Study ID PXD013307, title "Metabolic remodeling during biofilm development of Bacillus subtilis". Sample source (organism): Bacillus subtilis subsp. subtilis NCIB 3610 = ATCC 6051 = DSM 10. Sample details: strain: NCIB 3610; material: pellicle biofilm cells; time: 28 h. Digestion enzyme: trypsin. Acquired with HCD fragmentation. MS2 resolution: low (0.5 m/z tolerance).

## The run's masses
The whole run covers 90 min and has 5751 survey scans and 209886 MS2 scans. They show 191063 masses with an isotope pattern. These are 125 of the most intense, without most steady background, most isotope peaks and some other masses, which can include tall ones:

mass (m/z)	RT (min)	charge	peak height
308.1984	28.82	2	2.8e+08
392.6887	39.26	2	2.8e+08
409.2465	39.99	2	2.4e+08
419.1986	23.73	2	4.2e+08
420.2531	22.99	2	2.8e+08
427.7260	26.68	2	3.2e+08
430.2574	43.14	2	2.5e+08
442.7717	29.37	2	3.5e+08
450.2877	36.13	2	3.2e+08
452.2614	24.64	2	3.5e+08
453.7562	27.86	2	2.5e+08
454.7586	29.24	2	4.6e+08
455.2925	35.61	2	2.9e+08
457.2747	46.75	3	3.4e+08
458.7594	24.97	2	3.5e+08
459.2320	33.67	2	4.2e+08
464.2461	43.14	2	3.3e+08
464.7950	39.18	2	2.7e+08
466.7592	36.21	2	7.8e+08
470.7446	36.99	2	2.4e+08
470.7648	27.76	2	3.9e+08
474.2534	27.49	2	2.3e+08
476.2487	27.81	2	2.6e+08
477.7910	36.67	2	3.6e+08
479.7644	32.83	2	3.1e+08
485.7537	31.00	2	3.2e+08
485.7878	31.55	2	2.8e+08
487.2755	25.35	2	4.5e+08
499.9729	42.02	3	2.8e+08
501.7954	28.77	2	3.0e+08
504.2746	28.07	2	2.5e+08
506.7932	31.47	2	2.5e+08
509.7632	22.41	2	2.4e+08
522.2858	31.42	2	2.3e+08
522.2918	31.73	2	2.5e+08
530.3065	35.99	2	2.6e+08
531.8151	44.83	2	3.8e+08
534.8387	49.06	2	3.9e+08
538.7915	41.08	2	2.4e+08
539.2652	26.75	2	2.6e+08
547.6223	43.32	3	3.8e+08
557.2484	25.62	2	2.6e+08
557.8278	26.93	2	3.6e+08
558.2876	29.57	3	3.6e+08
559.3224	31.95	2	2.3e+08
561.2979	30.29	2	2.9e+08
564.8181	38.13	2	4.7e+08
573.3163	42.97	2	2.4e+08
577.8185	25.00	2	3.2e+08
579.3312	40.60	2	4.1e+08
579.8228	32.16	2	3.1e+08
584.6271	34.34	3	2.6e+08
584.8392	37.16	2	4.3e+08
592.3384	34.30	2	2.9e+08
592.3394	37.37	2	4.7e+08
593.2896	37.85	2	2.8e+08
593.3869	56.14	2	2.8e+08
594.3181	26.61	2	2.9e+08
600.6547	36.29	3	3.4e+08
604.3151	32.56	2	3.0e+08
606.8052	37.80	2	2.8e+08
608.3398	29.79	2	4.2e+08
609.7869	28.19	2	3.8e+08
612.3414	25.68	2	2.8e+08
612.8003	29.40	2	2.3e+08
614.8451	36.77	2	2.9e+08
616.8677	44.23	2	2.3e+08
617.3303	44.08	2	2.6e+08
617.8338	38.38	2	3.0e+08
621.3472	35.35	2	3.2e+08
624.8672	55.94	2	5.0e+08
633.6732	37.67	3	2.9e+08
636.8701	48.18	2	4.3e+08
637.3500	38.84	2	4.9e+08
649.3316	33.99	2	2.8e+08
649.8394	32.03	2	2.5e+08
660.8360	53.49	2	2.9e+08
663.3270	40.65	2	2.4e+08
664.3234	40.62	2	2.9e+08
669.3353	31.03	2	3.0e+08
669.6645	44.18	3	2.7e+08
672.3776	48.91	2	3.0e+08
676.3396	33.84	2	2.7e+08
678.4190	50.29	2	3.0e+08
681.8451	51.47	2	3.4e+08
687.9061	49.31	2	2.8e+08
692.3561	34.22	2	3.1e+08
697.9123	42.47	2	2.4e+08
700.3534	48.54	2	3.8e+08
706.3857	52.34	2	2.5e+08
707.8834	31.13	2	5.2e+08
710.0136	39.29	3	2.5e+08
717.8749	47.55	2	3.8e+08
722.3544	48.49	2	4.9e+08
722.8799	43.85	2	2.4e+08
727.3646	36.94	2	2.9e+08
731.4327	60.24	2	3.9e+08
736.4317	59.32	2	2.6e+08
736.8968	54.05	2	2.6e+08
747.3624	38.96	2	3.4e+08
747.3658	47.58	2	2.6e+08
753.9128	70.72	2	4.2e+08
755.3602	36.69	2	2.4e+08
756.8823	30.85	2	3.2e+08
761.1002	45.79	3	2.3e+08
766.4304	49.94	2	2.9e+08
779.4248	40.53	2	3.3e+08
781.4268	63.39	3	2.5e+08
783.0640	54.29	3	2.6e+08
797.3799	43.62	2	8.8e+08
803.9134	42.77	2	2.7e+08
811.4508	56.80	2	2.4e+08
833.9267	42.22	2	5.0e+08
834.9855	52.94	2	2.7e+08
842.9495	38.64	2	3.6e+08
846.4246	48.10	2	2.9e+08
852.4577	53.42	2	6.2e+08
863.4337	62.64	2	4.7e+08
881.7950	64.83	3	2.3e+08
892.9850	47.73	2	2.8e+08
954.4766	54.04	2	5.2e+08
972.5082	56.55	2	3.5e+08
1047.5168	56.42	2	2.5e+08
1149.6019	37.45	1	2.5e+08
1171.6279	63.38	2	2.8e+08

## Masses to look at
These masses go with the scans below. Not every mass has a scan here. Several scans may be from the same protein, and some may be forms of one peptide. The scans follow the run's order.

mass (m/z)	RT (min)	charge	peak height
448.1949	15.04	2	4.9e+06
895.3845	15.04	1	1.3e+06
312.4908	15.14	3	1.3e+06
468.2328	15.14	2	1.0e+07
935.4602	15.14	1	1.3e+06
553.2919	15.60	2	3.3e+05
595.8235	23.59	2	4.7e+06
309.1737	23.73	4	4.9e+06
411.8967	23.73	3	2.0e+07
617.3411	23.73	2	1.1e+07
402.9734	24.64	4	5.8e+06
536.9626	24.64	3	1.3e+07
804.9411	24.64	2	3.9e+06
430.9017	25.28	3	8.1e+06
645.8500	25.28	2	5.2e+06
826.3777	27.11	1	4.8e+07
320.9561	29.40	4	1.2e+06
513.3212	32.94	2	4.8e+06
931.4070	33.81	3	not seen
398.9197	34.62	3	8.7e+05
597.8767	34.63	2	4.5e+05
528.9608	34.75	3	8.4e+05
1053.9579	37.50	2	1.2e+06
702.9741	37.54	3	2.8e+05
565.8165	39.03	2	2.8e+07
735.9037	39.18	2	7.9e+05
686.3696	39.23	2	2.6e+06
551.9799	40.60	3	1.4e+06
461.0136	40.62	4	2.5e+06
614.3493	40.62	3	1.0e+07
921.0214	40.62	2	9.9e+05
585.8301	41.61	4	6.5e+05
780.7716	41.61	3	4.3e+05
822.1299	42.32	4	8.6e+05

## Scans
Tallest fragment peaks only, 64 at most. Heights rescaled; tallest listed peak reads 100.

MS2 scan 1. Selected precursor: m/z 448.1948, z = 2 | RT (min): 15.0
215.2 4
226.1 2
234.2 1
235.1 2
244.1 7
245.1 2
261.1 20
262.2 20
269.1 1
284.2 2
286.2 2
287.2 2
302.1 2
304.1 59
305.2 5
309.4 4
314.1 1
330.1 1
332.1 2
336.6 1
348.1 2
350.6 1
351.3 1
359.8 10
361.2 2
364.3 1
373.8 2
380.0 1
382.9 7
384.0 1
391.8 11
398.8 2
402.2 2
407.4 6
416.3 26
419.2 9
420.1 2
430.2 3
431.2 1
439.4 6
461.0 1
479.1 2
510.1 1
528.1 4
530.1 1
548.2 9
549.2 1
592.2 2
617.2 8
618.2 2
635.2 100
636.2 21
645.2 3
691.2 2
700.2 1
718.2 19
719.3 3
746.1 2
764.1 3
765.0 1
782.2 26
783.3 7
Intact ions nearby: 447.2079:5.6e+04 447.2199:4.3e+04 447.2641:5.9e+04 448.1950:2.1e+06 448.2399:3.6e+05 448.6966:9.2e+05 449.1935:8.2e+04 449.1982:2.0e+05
Peaks accounted for:
- 304.1: y2 +ER
- 419.2: y3 +D
- 548.2: y4 +E
- 635.2: y5 +S
- 782.2: y6 +M[Oxidation]
- 391.8: y6^2
- 261.1: b2 +LM[Oxidation]
- 348.1: b3 +S
- 287.2: y2-17
- 617.2: y5-18
- 420.1: y3 13C
- 549.2: y4 13C
- 636.2: y5 13C
- 783.3: y6 13C
Match: LM[Oxidation]SEDER
Reliability: 99%

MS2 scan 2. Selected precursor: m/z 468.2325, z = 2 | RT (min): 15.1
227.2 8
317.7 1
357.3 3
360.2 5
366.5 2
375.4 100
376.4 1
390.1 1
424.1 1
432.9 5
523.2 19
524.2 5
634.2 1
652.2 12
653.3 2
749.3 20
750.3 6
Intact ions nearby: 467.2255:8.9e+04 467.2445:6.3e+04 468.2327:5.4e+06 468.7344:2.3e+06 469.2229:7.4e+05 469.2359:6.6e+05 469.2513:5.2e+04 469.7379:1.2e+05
Peaks accounted for:
- 360.2: y3 +GKR
- 523.2: y4 +Y
- 652.2: y5 +E
- 749.3: y6 +P
- 375.4: y6^2
- 432.9: y7^2 +D
- 524.2: y4 13C
- 653.3: y5 13C
- 750.3: y6 13C
Match: ADPEYGKR
Reliability: 99%

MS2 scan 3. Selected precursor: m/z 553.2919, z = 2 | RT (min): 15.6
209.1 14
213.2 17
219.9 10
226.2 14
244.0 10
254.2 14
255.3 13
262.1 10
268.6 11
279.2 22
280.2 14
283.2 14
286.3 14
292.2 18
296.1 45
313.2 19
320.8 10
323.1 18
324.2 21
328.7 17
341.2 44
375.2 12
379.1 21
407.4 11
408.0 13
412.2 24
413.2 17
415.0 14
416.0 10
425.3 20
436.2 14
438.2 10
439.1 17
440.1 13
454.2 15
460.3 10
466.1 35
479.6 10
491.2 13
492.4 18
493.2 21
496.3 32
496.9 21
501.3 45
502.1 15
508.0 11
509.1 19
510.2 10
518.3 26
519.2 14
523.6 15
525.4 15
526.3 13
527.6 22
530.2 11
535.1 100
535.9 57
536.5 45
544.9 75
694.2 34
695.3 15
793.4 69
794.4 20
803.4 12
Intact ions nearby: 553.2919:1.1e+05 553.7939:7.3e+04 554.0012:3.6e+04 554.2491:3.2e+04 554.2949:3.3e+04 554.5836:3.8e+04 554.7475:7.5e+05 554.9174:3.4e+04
Peaks accounted for:
- 466.1: y3 +YQR
- 694.2: y5 +NN
- 793.4: y6 +V
- 496.3: y7^2 +K[Butyryl]
- 313.2: b2 +NK[Butyryl]
- 412.2: b3 +V
- 296.1: b2-17
- 695.3: y5 13C
- 794.4: y6 13C
Match: NK[Butyryl]VNNYQR
Reliability: 90%

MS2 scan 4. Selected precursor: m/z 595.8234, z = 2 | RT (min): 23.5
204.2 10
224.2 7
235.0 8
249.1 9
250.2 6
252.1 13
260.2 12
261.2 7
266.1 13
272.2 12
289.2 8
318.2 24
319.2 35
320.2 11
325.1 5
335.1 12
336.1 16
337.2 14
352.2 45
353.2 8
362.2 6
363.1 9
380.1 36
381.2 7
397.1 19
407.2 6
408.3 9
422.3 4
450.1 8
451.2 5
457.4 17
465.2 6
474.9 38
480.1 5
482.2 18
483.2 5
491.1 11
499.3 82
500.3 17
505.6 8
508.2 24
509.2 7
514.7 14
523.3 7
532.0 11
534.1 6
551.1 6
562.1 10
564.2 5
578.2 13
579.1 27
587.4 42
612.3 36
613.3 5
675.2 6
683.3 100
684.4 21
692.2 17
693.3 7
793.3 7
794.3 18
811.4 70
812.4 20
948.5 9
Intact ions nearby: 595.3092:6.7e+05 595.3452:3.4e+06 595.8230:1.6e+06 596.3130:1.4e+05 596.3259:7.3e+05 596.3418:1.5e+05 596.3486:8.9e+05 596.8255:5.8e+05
Peaks accounted for:
- 289.2: y2 +NR
- 499.3: y4 +PI
- 612.3: y5 +L
- 683.3: y6 +A
- 811.4: y7 +Q
- 948.5: y8 +H
- 474.9: y8^2
- 532.0: y9^2 +N
- 380.1: b4
- 508.2: b5 +Q
- 579.1: b6 +A
- 692.2: b7 +L
- 482.2: y4-17
- 362.2: b4-18
- 363.1: b4-17
- 491.1: b5-17
- 562.1: b6-17
- 675.2: b7-17
- 480.1: a5
- 551.1: a6
- 381.2: b4 13C
- 483.2: y4-17 13C
- 500.3: y4 13C
- 509.2: b5 13C
- 613.3: y5 13C
- 684.4: y6 13C
- 693.3: b7 13C
- 812.4: y7 13C
Match: GANHQALPINR
Reliability: 99%

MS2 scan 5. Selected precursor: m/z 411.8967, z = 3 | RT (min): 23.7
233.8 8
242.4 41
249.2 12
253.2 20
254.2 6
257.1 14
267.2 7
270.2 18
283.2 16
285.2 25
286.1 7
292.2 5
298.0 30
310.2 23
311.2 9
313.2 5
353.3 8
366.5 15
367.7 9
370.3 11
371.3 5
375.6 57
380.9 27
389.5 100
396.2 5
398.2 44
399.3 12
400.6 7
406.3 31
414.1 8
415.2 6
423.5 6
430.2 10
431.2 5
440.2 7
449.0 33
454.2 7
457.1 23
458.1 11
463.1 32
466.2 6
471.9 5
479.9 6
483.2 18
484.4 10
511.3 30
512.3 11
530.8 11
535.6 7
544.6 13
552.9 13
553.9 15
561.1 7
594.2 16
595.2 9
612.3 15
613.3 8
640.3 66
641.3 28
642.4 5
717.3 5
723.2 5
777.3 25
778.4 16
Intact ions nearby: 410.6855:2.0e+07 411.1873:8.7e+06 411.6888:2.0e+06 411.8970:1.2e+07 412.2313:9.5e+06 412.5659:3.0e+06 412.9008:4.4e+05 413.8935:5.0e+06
Peaks accounted for:
- 310.2: y2 +YK
- 457.1: y3 +F
- 594.2: y4 +H
- 723.2: y5 +E
- 270.2: b2 +LR
- 398.2: b3 +Q
- 511.3: b4 +I
- 640.3: b5 +E
- 777.3: b6 +H
- 389.5: b6^2
- 463.1: b7^2 +F
- 370.3: a3
- 399.3: b3 13C
- 512.3: b4 13C
- 641.3: b5 13C
- 778.4: b6 13C
Match: LRQIEHFYK
Reliability: 99%

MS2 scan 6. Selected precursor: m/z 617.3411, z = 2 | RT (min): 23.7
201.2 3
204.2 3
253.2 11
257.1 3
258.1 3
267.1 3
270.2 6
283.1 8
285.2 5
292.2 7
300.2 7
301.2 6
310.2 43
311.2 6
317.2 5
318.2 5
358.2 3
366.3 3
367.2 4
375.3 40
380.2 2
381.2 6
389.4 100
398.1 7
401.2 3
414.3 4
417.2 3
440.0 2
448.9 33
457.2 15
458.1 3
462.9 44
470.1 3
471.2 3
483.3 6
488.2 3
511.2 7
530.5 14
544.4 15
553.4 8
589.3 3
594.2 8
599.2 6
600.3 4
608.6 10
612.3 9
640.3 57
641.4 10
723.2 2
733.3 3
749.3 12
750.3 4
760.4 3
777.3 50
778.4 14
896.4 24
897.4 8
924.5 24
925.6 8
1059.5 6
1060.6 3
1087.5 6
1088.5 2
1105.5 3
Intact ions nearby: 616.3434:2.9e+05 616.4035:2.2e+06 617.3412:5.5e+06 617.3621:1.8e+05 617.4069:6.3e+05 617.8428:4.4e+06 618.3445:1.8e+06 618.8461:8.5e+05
The same neutral mass as scan 5, at another charge and at about the same time. Shared peaks include scan 5's b5, b6, b6^2, b7^2, y2, y3, y4 and y5.
Peaks accounted for:
- 310.2: y2 +YK
- 457.2: y3 +F
- 594.2: y4 +H
- 723.2: y5 +E
- 270.2: b2 +LR
- 398.1: b3 +Q
- 511.2: b4 +I
- 640.3: b5 +E
- 777.3: b6 +H
- 389.4: b6^2
- 924.5: b7 +F
- 462.9: b7^2
- 1087.5: b8 +Y
- 544.4: b8^2
- 292.2: y2-18
- 253.2: b2-17
- 380.2: b3-18
- 381.2: b3-17
- 760.4: b6-17
- 612.3: a5
- 749.3: a6
- 896.4: a7
- 1059.5: a8
- 608.6: p-18^2
- 458.1: y3 13C
- 641.4: b5 13C
- 778.4: b6 13C
- 925.6: b7 13C
- 1088.5: b8 13C
Match: LRQIEHFYK
Reliability: 99%

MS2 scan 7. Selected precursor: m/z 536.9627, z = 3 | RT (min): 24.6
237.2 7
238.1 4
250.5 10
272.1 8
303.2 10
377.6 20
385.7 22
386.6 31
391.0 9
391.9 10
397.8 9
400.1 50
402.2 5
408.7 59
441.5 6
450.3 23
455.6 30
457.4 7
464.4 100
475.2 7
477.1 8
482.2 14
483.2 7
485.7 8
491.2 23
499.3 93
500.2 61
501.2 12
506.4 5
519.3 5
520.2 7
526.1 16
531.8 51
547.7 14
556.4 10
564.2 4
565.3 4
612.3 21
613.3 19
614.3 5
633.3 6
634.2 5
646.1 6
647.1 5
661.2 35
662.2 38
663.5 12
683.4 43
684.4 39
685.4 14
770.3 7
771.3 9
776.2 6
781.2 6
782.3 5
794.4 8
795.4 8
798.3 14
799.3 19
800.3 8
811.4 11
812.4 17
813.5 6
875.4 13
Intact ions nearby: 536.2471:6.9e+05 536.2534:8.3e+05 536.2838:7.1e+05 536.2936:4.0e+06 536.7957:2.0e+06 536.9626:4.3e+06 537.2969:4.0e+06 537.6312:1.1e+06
Relative to scan 4, this peptide measures about 418.23 Da heavier. Recurring here: scan 4's y5, y6, y7 and y9^2. Shifted by that mass: scan 4's b4 to 798.3 (b7 here).
Peaks accounted for:
- 612.3: y5
- 683.4: y6 +A
- 811.4: y7 +Q
- 531.8: y9^2 +NH
- 798.3: b7
- 400.1: b7^2
- 272.1: y2-17
- 482.2: y4-17
- 303.2: b2-17
- 499.3: y4 or b9^2
- 661.2: b6 or b12^2
Match: YRVGANHQALPINR
Reliability: 99%

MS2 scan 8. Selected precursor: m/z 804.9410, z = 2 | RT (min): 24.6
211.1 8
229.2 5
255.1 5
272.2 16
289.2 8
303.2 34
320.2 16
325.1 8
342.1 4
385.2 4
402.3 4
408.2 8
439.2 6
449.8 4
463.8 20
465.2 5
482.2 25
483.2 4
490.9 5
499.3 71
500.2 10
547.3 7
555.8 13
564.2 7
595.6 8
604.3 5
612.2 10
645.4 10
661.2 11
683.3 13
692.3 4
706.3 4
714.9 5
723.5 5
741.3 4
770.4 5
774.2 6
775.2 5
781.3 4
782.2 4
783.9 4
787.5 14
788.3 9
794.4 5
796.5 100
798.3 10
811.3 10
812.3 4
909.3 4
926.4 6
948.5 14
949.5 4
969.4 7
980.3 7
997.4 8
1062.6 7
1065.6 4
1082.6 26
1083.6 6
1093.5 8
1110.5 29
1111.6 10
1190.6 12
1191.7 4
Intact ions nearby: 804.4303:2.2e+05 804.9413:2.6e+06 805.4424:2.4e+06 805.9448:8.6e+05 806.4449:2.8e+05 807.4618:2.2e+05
The same neutral mass as scan 7, in a different charge state and at about the same time. The peaks in common include scan 7's b7, y5, y6 and y7.
Peaks accounted for:
- 289.2: y2 +NR
- 499.3: y4 +PI
- 612.2: y5 +L
- 683.3: y6 +A
- 811.3: y7 +Q
- 948.5: y8 +H
- 1062.6: y9 +N
- 1190.6: y11 +GA
- 645.4: y12^2 +V
- 723.5: y13^2 +R
- 320.2: b2 +YR
- 547.3: b5 +VGA
- 661.2: b6 +N
- 798.3: b7 +H
- 926.4: b8 +Q
- 463.8: b8^2
- 997.4: b9 +A
- 1110.5: b10 +L
- 555.8: b10^2
- 272.2: y2-17
- 385.2: y3-17
- 482.2: y4-17
- 794.4: y7-17
- 303.2: b2-17
- 781.3: b7-17
- 909.3: b8-17
- 980.3: b9-17
- 1093.5: b10-17
- 770.4: a7
- 969.4: a9
- 1082.6: a10
- 483.2: y4-17 13C
- 500.2: y4 13C
- 812.3: y7 13C
- 949.5: y8 13C
- 1111.6: b10 13C
- 1191.7: y11 13C
Match: YRVGANHQALPINR
Reliability: 99%

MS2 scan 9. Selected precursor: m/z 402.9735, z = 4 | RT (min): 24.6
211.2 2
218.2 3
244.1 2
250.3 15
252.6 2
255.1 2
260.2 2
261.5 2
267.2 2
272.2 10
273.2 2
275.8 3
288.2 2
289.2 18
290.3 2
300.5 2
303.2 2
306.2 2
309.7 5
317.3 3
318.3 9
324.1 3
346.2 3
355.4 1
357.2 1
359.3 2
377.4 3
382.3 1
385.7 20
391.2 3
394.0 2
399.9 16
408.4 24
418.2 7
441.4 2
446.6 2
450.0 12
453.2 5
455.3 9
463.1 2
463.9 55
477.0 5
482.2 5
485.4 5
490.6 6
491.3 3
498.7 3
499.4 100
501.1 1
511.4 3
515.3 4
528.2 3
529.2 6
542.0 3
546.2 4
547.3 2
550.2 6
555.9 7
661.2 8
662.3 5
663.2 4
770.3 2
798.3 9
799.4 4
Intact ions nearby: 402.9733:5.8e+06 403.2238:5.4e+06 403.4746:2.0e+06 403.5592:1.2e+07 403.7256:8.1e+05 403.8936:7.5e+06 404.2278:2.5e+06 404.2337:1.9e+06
The same neutral mass as scan 8, in a different charge state and at about the same time. The peaks in common include scan 8's b6, b7, b8^2, b10^2 and y2.
Peaks accounted for:
- 289.2: y2 +NR
- 250.3: y4^2 +PI
- 661.2: b6
- 798.3: b7 +H
- 399.9: b7^2
- 463.9: b8^2 +Q
- 555.9: b10^2 +AL
- 272.2: y2-17
- 499.4: b9^2 or y4
- 799.4: b7 13C
Match: YRVGANHQALPINR
Reliability: 99%

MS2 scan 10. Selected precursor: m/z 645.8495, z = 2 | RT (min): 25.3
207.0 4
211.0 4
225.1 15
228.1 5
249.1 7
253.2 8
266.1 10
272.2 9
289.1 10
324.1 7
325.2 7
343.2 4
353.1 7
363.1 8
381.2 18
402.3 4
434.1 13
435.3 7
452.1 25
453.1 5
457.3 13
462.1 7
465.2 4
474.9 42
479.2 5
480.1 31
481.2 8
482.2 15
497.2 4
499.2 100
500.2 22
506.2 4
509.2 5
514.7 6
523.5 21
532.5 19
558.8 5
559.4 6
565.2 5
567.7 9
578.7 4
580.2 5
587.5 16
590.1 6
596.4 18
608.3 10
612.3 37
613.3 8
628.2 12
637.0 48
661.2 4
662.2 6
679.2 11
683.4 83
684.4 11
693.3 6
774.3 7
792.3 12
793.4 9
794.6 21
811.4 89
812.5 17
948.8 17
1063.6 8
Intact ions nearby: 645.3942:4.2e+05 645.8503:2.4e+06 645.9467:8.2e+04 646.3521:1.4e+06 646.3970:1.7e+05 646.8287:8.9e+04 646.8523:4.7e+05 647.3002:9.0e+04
Against scan 4, the neutral mass is about 100.05 Da heavier. Recurring here: that scan's y2, y4, y5, y6, y7, y8^2 and y9^2. Moved by the same mass: scan 4's b4 to 480.1 (b5 here), b5 to 608.3 (b6 here), b6 to 679.2 (b7 here), b7 to 792.3 (b8 here).
Peaks accounted for:
- 289.1: y2 +NR
- 402.3: y3 +I
- 499.2: y4 +P
- 612.3: y5 +L
- 683.4: y6 +A
- 811.4: y7 +Q
- 474.9: y8^2 +H
- 1063.6: y9 +N[Deamidated]
- 532.5: y9^2
- 567.7: y10^2 +A
- 596.4: y11^2 +G
- 228.1: b3 +VGA
- 343.2: b4 +N[Deamidated]
- 480.1: b5 +H
- 608.3: b6 +Q
- 679.2: b7 +A
- 792.3: b8 +L
- 482.2: y4-17
- 211.0: b3-17
- 462.1: b5-18
- 590.1: b6-18
- 661.2: b7-18
- 662.2: b7-17
- 774.3: b8-18
- 452.1: a5
- 637.0: p-18^2
- 481.2: b5 13C
- 500.2: y4 13C
- 613.3: y5 13C
- 684.4: y6 13C
- 812.5: y7 13C
Match: VGAN[Deamidated]HQALPINR
Reliability: 99%

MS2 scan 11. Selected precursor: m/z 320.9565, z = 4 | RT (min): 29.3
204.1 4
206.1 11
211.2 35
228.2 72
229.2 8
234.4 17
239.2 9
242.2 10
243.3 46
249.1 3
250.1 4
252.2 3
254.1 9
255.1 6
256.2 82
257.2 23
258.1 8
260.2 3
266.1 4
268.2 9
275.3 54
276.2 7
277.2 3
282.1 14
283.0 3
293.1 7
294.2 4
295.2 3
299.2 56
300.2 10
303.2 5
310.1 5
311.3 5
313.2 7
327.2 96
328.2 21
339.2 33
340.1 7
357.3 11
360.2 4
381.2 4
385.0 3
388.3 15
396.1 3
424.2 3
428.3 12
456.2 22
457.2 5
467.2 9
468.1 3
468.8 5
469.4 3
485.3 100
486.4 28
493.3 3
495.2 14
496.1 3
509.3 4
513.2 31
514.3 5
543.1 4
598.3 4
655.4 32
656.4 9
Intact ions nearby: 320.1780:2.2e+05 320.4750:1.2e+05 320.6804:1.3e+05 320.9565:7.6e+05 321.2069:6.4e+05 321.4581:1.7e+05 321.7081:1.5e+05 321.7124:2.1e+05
Peaks accounted for:
- 275.3: y2 +KK
- 388.3: y3 +I
- 485.3: y4 +P
- 243.3: y4^2
- 598.3: y5 +L
- 655.4: y6 +G
- 256.2: b2 +RV
- 327.2: b3 +A
- 456.2: b4 +E
- 467.2: y4-18
- 228.2: a2
- 299.2: a3
- 513.2: b5 or y10^2
- 457.2: b4 13C
- 468.1: y4-18 13C
- 486.4: y4 13C
- 656.4: y6 13C
Match: RVAEGLGLPIKK
Reliability: 99%

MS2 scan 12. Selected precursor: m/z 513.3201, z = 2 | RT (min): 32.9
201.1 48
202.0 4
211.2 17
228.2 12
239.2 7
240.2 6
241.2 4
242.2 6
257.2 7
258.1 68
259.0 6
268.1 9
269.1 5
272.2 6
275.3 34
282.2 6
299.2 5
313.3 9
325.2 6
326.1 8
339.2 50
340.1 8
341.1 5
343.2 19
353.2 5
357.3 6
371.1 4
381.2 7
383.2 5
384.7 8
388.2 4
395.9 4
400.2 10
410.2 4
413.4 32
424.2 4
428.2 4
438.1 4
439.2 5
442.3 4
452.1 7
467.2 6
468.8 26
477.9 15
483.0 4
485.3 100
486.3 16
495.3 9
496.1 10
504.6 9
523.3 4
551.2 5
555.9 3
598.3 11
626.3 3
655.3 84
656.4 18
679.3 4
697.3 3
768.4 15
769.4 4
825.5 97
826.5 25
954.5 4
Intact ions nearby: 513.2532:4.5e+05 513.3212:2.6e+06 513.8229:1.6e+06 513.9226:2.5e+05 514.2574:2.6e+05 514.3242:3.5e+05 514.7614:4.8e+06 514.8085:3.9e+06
Against scan 11, the neutral mass is about 255.17 Da lighter. Recurring here: that scan's y2, y3, y4, y5 and y6. Moved by the same mass: that scan's b4 to 201.1 (b2 here).
Peaks accounted for:
- 275.3: y2 +KK
- 388.2: y3 +I
- 485.3: y4 +P
- 598.3: y5 +L
- 655.3: y6 +G
- 768.4: y7 +L
- 825.5: y8 +G
- 413.4: y8^2
- 954.5: y9 +E
- 477.9: y9^2
- 201.1: b2 +AE
- 258.1: b3 +G
- 428.2: b5 +LG
- 257.2: y2-18
- 467.2: y4-18
- 468.8: y9-18^2
- 353.2: b4-18
- 410.2: b5-18
- 523.3: b6-18
- 343.2: a4
- 400.2: a5
- 504.6: p-18^2
- 486.3: y4 13C
- 656.4: y6 13C
- 769.4: y7 13C
- 826.5: y8 13C
Match: AEGLGLPIKK
Reliability: 99%

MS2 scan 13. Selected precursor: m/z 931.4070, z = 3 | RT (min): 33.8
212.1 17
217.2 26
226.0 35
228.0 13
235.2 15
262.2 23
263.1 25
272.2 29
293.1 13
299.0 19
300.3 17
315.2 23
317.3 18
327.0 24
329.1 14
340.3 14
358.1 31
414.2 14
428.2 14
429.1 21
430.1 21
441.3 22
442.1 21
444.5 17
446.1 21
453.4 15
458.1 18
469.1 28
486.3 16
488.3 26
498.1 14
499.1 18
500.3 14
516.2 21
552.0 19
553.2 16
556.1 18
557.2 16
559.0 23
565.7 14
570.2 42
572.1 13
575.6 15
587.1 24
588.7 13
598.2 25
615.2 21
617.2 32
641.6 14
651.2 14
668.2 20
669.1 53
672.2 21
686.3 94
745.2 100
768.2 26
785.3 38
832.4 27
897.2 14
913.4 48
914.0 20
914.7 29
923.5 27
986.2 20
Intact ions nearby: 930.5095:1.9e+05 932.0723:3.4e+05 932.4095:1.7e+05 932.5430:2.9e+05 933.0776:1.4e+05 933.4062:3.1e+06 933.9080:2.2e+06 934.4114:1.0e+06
Peaks accounted for:
- 262.2: y2 +DK
- 488.3: y4 +PE
- 832.4: y7 +KES
- 745.2: y14^2
- 263.1: b2 +FD
- 235.2: a2
Match: FDDNGGGSVYYEPNSFGGPKESPEDK
Reliability: 90%

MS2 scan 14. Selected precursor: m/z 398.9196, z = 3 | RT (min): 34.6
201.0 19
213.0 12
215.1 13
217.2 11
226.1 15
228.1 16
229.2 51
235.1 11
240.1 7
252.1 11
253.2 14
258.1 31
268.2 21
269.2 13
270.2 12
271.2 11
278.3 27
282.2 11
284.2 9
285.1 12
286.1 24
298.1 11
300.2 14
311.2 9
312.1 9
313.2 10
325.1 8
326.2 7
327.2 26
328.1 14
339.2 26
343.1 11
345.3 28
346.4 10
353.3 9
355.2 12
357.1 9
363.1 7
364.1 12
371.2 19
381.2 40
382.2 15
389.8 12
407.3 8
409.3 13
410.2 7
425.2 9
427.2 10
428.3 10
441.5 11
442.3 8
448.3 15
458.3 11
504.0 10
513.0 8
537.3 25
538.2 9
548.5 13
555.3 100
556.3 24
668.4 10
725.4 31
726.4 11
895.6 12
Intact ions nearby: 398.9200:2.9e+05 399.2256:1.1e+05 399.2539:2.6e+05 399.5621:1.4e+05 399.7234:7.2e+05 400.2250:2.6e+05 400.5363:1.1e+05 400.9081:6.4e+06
Peaks accounted for:
- 345.3: y2 +K[Butyryl]K
- 458.3: y3 +I
- 555.3: y4 +P
- 668.4: y5 +L
- 725.4: y6 +G
- 363.1: y6^2
- 895.6: y8 +GL
- 448.3: y8^2
- 513.0: y9^2 +E
- 548.5: y10^2 +A
- 300.2: b3 +VAE
- 357.1: b4 +G
- 327.2: y2-18
- 282.2: b3-18
- 339.2: b4-18
- 556.3: y4 13C
- 726.4: y6 13C
Match: VAEGLGLPIK[Butyryl]K
Reliability: 85%

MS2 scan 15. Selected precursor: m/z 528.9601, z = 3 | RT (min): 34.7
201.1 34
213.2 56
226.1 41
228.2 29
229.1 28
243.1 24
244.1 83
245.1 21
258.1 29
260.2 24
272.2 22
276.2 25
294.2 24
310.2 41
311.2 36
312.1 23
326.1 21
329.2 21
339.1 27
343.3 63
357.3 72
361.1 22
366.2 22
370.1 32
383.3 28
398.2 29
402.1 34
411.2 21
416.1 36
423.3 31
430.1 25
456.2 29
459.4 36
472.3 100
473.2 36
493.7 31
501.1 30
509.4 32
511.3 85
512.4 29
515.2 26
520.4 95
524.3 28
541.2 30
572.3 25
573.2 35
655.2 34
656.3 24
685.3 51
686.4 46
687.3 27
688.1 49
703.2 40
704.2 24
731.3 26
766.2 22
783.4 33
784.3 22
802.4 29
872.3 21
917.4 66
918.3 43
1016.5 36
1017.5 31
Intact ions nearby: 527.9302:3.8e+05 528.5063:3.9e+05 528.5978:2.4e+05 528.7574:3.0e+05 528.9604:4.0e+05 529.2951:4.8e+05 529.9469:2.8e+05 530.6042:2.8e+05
Peaks accounted for:
- 276.2: y2 +EK
- 472.3: y4 +PV
- 731.3: y6 +MK
- 366.2: y6^2
- 802.4: y7 +A
- 402.1: y7^2
- 917.4: y8 +N[Deamidated]
- 459.4: y8^2
- 1016.5: y9 +V
- 213.2: b2 +LV
- 456.2: b4 +EN
- 783.4: b7 +IVN[Deamidated]
- 493.7: b9^2 +AM
- 655.2: b12^2 +KPV
- 258.1: y2-18
- 383.3: b7-18^2
- 541.2: a5
- 473.2: y4 13C
- 918.3: y8 13C
Match: LVENIVN[Deamidated]AMKPVEK
Reliability: 99%

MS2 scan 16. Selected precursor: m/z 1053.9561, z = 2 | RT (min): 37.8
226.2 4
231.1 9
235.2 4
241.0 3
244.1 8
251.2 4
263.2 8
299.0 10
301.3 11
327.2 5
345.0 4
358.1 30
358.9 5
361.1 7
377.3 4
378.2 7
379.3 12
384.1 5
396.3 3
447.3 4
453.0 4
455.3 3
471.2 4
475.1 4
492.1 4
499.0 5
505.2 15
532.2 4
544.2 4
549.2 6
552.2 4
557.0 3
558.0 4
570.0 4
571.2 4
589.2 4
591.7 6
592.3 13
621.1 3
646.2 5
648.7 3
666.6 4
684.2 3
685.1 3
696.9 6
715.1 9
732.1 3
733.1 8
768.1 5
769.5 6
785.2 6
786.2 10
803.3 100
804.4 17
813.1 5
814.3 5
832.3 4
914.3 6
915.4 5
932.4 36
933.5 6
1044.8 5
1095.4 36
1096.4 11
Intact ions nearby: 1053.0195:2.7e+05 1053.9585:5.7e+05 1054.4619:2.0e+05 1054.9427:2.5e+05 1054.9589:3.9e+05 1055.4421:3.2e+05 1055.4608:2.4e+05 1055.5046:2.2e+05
Peaks accounted for:
- 244.1: y2 +PK
- 301.3: y3 +G
- 358.1: y4 +G
- 505.2: y5 +F
- 592.3: y6 +S
- 803.3: y8 +PN
- 932.4: y9 +E
- 1095.4: y10 +Y
- 263.2: b2 +FD
- 378.2: b3 +D
- 492.1: b4 +N
- 549.2: b5 +G
- 226.2: y2-18
- 786.2: y8-17
- 475.1: b4-17
- 532.2: b5-17
- 589.2: b6-17
- 646.2: b7-17
- 733.1: b8-17
- 832.3: b9-17
- 804.4: y8 13C
- 933.5: y9 13C
- 1096.4: y10 13C
Match: FDDNGGGSVYYEPNSFGGPK
Reliability: 99%

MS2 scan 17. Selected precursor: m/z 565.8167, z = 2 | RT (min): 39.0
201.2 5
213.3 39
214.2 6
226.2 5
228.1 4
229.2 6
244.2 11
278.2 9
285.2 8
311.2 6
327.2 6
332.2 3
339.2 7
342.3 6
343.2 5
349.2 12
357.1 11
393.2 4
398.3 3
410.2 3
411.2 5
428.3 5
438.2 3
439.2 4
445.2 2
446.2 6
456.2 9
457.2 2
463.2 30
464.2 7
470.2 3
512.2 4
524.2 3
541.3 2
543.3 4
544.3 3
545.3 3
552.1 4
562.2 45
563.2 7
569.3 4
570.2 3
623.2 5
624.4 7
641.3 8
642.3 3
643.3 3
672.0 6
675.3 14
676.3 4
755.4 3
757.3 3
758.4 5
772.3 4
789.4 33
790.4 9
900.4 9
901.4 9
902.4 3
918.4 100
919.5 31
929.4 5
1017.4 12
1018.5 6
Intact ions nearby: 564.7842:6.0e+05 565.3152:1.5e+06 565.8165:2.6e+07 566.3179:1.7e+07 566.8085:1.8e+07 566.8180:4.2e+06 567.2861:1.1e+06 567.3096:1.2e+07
Against scan 15, the neutral mass is about 454.24 Da lighter. The peaks in common include scan 15's b2 and b4. Moved by the same mass: scan 15's y8 to 463.2 (y4 here), y9 to 562.2 (y5 here).
Peaks accounted for:
- 278.2: y2 +MK
- 349.2: y3 +A
- 463.2: y4 +N
- 562.2: y5 +V
- 675.3: y6 +I
- 789.4: y7 +N
- 918.4: y8 +E
- 1017.4: y9 +V
- 213.3: b2 +LV
- 342.3: b3 +E
- 456.2: b4 +N
- 569.3: b5 +I
- 445.2: y4-18
- 446.2: y4-17
- 900.4: y8-18
- 901.4: y8-17
- 438.2: b4-18
- 439.2: b4-17
- 428.3: a4
- 541.3: a5
- 457.2: b4 13C
- 464.2: y4 13C
- 563.2: y5 13C
- 676.3: y6 13C
- 790.4: y7 13C
- 902.4: y8-17 13C
- 919.5: y8 13C
- 1018.5: y9 13C
Match: LVENIVNAMK
Reliability: 99%

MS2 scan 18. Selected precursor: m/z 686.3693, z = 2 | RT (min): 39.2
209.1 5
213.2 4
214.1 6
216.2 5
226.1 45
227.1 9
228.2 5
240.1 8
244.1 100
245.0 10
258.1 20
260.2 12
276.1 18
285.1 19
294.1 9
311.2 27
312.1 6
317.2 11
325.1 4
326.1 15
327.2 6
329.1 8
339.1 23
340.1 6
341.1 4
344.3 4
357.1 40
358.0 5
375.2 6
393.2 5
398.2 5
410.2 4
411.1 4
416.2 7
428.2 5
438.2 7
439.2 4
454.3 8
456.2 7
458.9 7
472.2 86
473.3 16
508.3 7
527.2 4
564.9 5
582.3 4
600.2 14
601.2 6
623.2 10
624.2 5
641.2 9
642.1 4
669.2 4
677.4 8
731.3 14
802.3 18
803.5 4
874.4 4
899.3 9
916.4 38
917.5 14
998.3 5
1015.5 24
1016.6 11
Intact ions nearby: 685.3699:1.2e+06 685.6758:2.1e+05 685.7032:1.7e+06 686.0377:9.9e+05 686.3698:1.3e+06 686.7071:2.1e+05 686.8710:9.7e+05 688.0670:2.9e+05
Against scan 15, the neutral mass is about 213.13 Da lighter. The peaks in common include that scan's y2, y4, y6 and y7.
Peaks accounted for:
- 276.1: y2 +EK
- 375.2: y3 +V
- 472.2: y4 +P
- 600.2: y5 +K
- 731.3: y6 +M
- 802.3: y7 +A
- 916.4: y8 +N
- 458.9: y8^2
- 1015.5: y9 +V
- 508.3: y9^2
- 564.9: y10^2 +I
- 244.1: b2 +EN
- 357.1: b3 +I
- 456.2: b4 +V
- 641.2: b6 +NA
- 258.1: y2-18
- 454.3: y4-18
- 582.3: y5-18
- 899.3: y8-17
- 226.1: b2-18
- 339.1: b3-18
- 438.2: b4-18
- 623.2: b6-18
- 216.2: a2
- 329.1: a3
- 428.2: a4
- 677.4: p-18^2
- 358.0: b3 13C
- 473.3: y4 13C
- 601.2: y5 13C
- 642.1: b6 13C
- 803.5: y7 13C
- 917.5: y8 13C
- 1016.6: y9 13C
Match: ENIVNAMKPVEK
Reliability: 99%

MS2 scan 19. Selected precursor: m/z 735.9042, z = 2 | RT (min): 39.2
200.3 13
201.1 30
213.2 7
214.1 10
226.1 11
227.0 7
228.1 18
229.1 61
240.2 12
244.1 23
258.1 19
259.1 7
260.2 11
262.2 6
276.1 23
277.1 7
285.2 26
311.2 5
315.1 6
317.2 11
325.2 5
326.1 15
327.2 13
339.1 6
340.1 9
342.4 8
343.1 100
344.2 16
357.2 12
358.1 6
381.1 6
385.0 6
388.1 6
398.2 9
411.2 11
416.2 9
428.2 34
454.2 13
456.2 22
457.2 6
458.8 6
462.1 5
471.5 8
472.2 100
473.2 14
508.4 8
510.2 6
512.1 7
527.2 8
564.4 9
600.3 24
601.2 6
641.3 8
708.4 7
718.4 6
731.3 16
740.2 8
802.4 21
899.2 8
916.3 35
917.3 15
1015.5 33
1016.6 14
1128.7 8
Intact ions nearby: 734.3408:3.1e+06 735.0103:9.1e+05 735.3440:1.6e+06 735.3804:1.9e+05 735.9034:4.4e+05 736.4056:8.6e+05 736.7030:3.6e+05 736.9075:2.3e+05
Relative to scan 18, this peptide measures about 99.07 Da heavier. Shared peaks include that scan's y4, y5, y6, y7, y8, y8^2, y9 and y9^2. Moved by the same mass: that scan's b2 to 343.1 (b3 here), b3 to 456.2 (b4 here), b6 to 740.2 (b7 here).
Peaks accounted for:
- 276.1: y2 +EK
- 472.2: y4 +PV
- 600.3: y5 +K
- 731.3: y6 +M
- 802.4: y7 +A
- 916.3: y8 +N
- 458.8: y8^2
- 1015.5: y9 +V
- 508.4: y9^2
- 1128.7: y10 +I
- 229.1: b2 +VE
- 343.1: b3 +N
- 456.2: b4 +I
- 740.2: b7 +VNA
- 258.1: y2-18
- 454.2: y4-18
- 325.2: b3-18
- 326.1: b3-17
- 201.1: a2
- 315.1: a3
- 428.2: a4
- 527.2: a5
- 641.3: a6
- 357.2: y3-18 or y6-18^2
- 457.2: b4 13C
- 473.2: y4 13C
- 601.2: y5 13C
- 917.3: y8 13C
- 1016.6: y9 13C
Match: VENIVNAMKPVEK
Reliability: 99%

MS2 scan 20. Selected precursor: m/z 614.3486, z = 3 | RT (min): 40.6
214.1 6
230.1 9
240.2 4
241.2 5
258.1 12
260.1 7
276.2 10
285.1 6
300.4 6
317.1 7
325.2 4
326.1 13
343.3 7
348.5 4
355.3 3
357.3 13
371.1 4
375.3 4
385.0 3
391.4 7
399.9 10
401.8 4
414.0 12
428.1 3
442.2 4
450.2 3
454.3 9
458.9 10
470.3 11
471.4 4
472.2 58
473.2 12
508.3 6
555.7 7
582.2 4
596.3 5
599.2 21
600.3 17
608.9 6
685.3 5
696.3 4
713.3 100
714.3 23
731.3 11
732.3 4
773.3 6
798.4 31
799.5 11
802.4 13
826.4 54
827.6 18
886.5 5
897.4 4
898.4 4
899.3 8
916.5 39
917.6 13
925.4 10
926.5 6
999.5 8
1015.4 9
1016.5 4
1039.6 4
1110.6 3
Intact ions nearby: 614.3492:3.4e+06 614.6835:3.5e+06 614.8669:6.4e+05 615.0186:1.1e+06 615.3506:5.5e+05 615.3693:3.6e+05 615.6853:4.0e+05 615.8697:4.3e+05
Relative to scan 19, this peptide measures about 370.23 Da heavier. Shared peaks include that scan's y4, y5, y6, y7, y8, y8^2, y9 and y9^2. Moved by the same mass: scan 19's b2 to 599.2 (b5 here), b3 to 713.3 (b6 here), b4 to 826.4 (b7 here), b7 to 1110.6 (b10 here).
Peaks accounted for:
- 276.2: y2 +EK
- 375.3: y3 +V
- 472.2: y4 +P
- 600.3: y5 +K
- 731.3: y6 +M
- 802.4: y7 +A
- 401.8: y7^2
- 916.5: y8 +N
- 458.9: y8^2
- 1015.4: y9 +V
- 508.3: y9^2
- 258.1: b2 +TR
- 371.1: b3 +L
- 470.3: b4 +V
- 599.2: b5 +E
- 713.3: b6 +N
- 357.3: b6^2
- 826.4: b7 +I
- 925.4: b8 +V
- 1039.6: b9 +N
- 1110.6: b10 +A
- 241.2: b2-17
- 696.3: b6-17
- 230.1: a2
- 442.2: a4
- 798.4: a7
- 454.3: b8-18^2 or y4-18
- 471.4: b4 13C
- 473.2: y4 13C
- 732.3: y6 13C
- 827.6: b7 13C
- 917.6: y8 13C
- 926.5: b8 13C
- 1016.5: y9 13C
Match: TRLVENIVNAMKPVEK
Reliability: 99%

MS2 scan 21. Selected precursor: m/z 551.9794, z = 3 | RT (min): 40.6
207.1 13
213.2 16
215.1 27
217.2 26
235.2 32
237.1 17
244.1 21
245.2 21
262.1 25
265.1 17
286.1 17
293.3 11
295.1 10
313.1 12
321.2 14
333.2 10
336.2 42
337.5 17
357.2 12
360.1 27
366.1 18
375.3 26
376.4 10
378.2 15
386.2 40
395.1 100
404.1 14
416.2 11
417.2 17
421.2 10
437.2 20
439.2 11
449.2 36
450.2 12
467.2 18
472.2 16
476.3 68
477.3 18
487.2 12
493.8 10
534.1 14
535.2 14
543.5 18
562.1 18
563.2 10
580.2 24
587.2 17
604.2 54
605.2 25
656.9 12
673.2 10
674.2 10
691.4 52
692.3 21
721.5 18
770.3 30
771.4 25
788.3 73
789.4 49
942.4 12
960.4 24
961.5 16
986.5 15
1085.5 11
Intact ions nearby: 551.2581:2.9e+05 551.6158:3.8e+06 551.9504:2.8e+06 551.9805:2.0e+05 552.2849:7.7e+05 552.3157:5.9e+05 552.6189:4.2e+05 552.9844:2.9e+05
Peaks accounted for: no assignments
Match: not identified

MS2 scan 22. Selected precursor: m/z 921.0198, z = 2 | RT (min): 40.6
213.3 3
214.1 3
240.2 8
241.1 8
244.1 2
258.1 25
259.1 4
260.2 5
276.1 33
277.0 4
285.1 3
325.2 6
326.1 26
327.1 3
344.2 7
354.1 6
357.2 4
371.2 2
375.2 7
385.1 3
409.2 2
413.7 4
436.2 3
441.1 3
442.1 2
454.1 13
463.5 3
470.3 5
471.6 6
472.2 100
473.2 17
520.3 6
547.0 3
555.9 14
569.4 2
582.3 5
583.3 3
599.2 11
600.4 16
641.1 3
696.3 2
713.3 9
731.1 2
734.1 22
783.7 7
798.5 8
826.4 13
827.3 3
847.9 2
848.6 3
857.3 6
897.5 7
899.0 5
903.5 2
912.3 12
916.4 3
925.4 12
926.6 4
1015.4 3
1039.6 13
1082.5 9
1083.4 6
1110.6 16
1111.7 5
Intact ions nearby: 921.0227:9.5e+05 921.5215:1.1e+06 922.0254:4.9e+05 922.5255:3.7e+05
Same neutral mass as scan 20, at another charge and at about the same time. The peaks in common include that scan's b9, b10, y2, y3, y4, y5, y8 and y9.
Peaks accounted for:
- 276.1: y2 +EK
- 375.2: y3 +V
- 472.2: y4 +P
- 600.4: y5 +K
- 916.4: y8 +NAM
- 1015.4: y9 +V
- 258.1: b2 +TR
- 371.2: b3 +L
- 470.3: b4 +V
- 599.2: b5 +E
- 713.3: b6 +N
- 826.4: b7 +I
- 925.4: b8 +V
- 1039.6: b9 +N
- 1110.6: b10 +A
- 734.1: b13^2 +MKP
- 357.2: y3-18
- 240.2: b2-18
- 354.1: b3-17
- 696.3: b6-17
- 798.5: a7
- 897.5: a8
- 454.1: y4-18 or b8-18^2
- 555.9: b10^2 or y10-18^2
- 473.2: y4 13C
- 827.3: b7 13C
- 926.6: b8 13C
Match: TRLVENIVNAMKPVEK
Reliability: 99%

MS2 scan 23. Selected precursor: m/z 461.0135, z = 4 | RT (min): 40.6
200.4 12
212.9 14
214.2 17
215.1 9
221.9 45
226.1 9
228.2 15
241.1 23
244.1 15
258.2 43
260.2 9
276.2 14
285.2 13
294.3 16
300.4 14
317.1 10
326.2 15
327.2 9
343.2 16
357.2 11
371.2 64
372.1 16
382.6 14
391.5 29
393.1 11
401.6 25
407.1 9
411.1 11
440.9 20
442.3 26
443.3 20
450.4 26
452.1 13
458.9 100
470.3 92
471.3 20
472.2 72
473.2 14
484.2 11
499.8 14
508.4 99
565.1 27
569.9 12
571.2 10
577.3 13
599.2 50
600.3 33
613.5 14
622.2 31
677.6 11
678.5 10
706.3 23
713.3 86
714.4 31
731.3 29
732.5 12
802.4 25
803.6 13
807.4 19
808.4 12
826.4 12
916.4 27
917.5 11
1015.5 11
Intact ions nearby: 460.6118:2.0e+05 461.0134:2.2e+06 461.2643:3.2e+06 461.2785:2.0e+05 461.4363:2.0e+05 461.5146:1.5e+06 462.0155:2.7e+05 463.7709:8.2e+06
The same neutral mass as scan 22, at another charge and at about the same time. The peaks in common include scan 22's b5, b6, b7, y2, y4, y5, y8 and y9.
Peaks accounted for:
- 276.2: y2 +EK
- 472.2: y4 +PV
- 600.3: y5 +K
- 731.3: y6 +M
- 802.4: y7 +A
- 401.6: y7^2
- 916.4: y8 +N
- 458.9: y8^2
- 1015.5: y9 +V
- 508.4: y9^2
- 565.1: y10^2 +I
- 622.2: y11^2 +N
- 258.2: b2 +TR
- 371.2: b3 +L
- 470.3: b4 +V
- 599.2: b5 +E
- 713.3: b6 +N
- 826.4: b7 +I
- 241.1: b2-17
- 343.2: a3
- 442.3: a4
- 372.1: b3 13C
- 471.3: b4 13C
- 473.2: y4 13C
- 714.4: b6 13C
- 732.5: y6 13C
- 803.6: y7 13C
- 917.5: y8 13C
Match: TRLVENIVNAMKPVEK
Reliability: 99%

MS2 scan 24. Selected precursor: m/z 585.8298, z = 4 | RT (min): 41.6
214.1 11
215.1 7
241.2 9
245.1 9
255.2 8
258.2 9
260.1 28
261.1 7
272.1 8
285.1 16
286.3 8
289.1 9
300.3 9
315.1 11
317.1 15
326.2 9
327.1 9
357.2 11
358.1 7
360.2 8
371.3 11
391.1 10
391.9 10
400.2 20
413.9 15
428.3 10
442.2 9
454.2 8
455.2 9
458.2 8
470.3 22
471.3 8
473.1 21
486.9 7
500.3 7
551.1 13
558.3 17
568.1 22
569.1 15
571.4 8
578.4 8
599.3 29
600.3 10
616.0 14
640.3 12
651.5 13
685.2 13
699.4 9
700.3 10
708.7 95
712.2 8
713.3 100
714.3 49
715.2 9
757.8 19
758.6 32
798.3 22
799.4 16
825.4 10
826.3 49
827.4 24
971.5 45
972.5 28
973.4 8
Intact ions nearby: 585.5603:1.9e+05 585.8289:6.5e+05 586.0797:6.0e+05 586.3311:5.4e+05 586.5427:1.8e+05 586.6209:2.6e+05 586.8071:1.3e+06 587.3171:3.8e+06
Against scan 22, this peptide measures about 499.27 Da heavier. Recurring here: scan 22's b2, b3, b4, b5, b6 and b7. Moved by the same mass: that scan's y4 to 971.5 (y8 here).
Peaks accounted for:
- 260.1: y2 +IK
- 971.5: y8
- 616.0: y10^2 +MK
- 708.7: y12^2 +NA
- 757.8: y13^2 +V
- 258.2: b2 +TR
- 371.3: b3 +L
- 470.3: b4 +V
- 599.3: b5 +E
- 300.3: b5^2
- 713.3: b6 +N
- 357.2: b6^2
- 826.3: b7 +I
- 413.9: b7^2
- 571.4: a5
- 651.5: y11^2 or b17^3
- 471.3: b4 13C
- 600.3: b5 13C
- 714.3: b6 13C
- 827.4: b7 13C
- 972.5: y8 13C
Match: TRLVENIVNAMKPVEKEEIK
Reliability: 99%

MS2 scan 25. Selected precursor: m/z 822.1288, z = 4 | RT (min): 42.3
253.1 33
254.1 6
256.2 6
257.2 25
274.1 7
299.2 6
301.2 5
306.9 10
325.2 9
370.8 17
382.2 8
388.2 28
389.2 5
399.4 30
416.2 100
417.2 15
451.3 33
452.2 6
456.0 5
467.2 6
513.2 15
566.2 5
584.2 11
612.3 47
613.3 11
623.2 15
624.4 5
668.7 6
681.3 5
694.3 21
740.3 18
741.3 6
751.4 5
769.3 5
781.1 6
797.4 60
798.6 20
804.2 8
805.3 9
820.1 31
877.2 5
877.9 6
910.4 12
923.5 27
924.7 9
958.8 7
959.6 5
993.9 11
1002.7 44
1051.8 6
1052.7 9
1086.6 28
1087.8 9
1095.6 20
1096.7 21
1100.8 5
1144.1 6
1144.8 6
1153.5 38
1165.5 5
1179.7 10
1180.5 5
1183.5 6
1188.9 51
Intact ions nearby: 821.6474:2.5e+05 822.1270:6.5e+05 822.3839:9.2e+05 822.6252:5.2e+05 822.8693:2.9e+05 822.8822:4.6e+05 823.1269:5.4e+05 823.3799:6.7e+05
Peaks accounted for: no assignments
Match: unassigned

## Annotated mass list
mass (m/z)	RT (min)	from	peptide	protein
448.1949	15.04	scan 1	LM[Oxidation]SEDER	katA
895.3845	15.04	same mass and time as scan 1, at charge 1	LM[Oxidation]SEDER	katA
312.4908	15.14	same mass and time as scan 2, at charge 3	ADPEYGKR	katA
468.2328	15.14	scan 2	ADPEYGKR	katA
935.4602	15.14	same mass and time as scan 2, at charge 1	ADPEYGKR	katA
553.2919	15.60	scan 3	NK[Butyryl]VNNYQR	katA
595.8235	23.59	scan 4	GANHQALPINR	katA
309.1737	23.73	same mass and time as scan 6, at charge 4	LRQIEHFYK	katA
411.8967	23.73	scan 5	LRQIEHFYK	katA
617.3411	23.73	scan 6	LRQIEHFYK	katA
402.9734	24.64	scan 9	YRVGANHQALPINR	katA
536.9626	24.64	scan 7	YRVGANHQALPINR	katA
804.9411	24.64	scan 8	YRVGANHQALPINR	katA
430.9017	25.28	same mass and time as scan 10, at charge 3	VGAN[Deamidated]HQALPINR	katA
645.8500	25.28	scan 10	VGAN[Deamidated]HQALPINR	katA
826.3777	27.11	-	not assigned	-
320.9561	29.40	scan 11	RVAEGLGLPIKK	katA
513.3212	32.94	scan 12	AEGLGLPIKK	katA
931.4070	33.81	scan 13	FDDNGGGSVYYEPNSFGGPKESPEDK	katA
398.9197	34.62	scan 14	VAEGLGLPIK[Butyryl]K	katA
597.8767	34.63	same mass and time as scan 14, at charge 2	VAEGLGLPIK[Butyryl]K	katA
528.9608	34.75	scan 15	LVENIVN[Deamidated]AMKPVEK	katA
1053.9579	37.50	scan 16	FDDNGGGSVYYEPNSFGGPK	katA
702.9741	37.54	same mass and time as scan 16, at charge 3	FDDNGGGSVYYEPNSFGGPK	katA
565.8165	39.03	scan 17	LVENIVNAMK	katA
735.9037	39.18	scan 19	VENIVNAMKPVEK	katA
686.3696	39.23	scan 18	ENIVNAMKPVEK	katA
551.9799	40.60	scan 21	not assigned	-
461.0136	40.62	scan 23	TRLVENIVNAMKPVEK	katA
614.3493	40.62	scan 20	TRLVENIVNAMKPVEK	katA
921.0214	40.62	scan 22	TRLVENIVNAMKPVEK	katA
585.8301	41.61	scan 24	TRLVENIVNAMKPVEKEEIK	katA
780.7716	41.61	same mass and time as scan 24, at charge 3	TRLVENIVNAMKPVEKEEIK	katA
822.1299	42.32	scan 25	not assigned	-

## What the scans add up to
- Scans 1, 2, 3, 4, 5, 6, 7, 8, 9, 10, 11, 12, 13, 14, 15, 16, 17, 18, 19, 20, 22, 23 and 24: 18 peptides of Vegetative catalase (katA, P26901). These scans cover residues 343-356, 359-366, 372-397 and 427-481 of its 483 residues.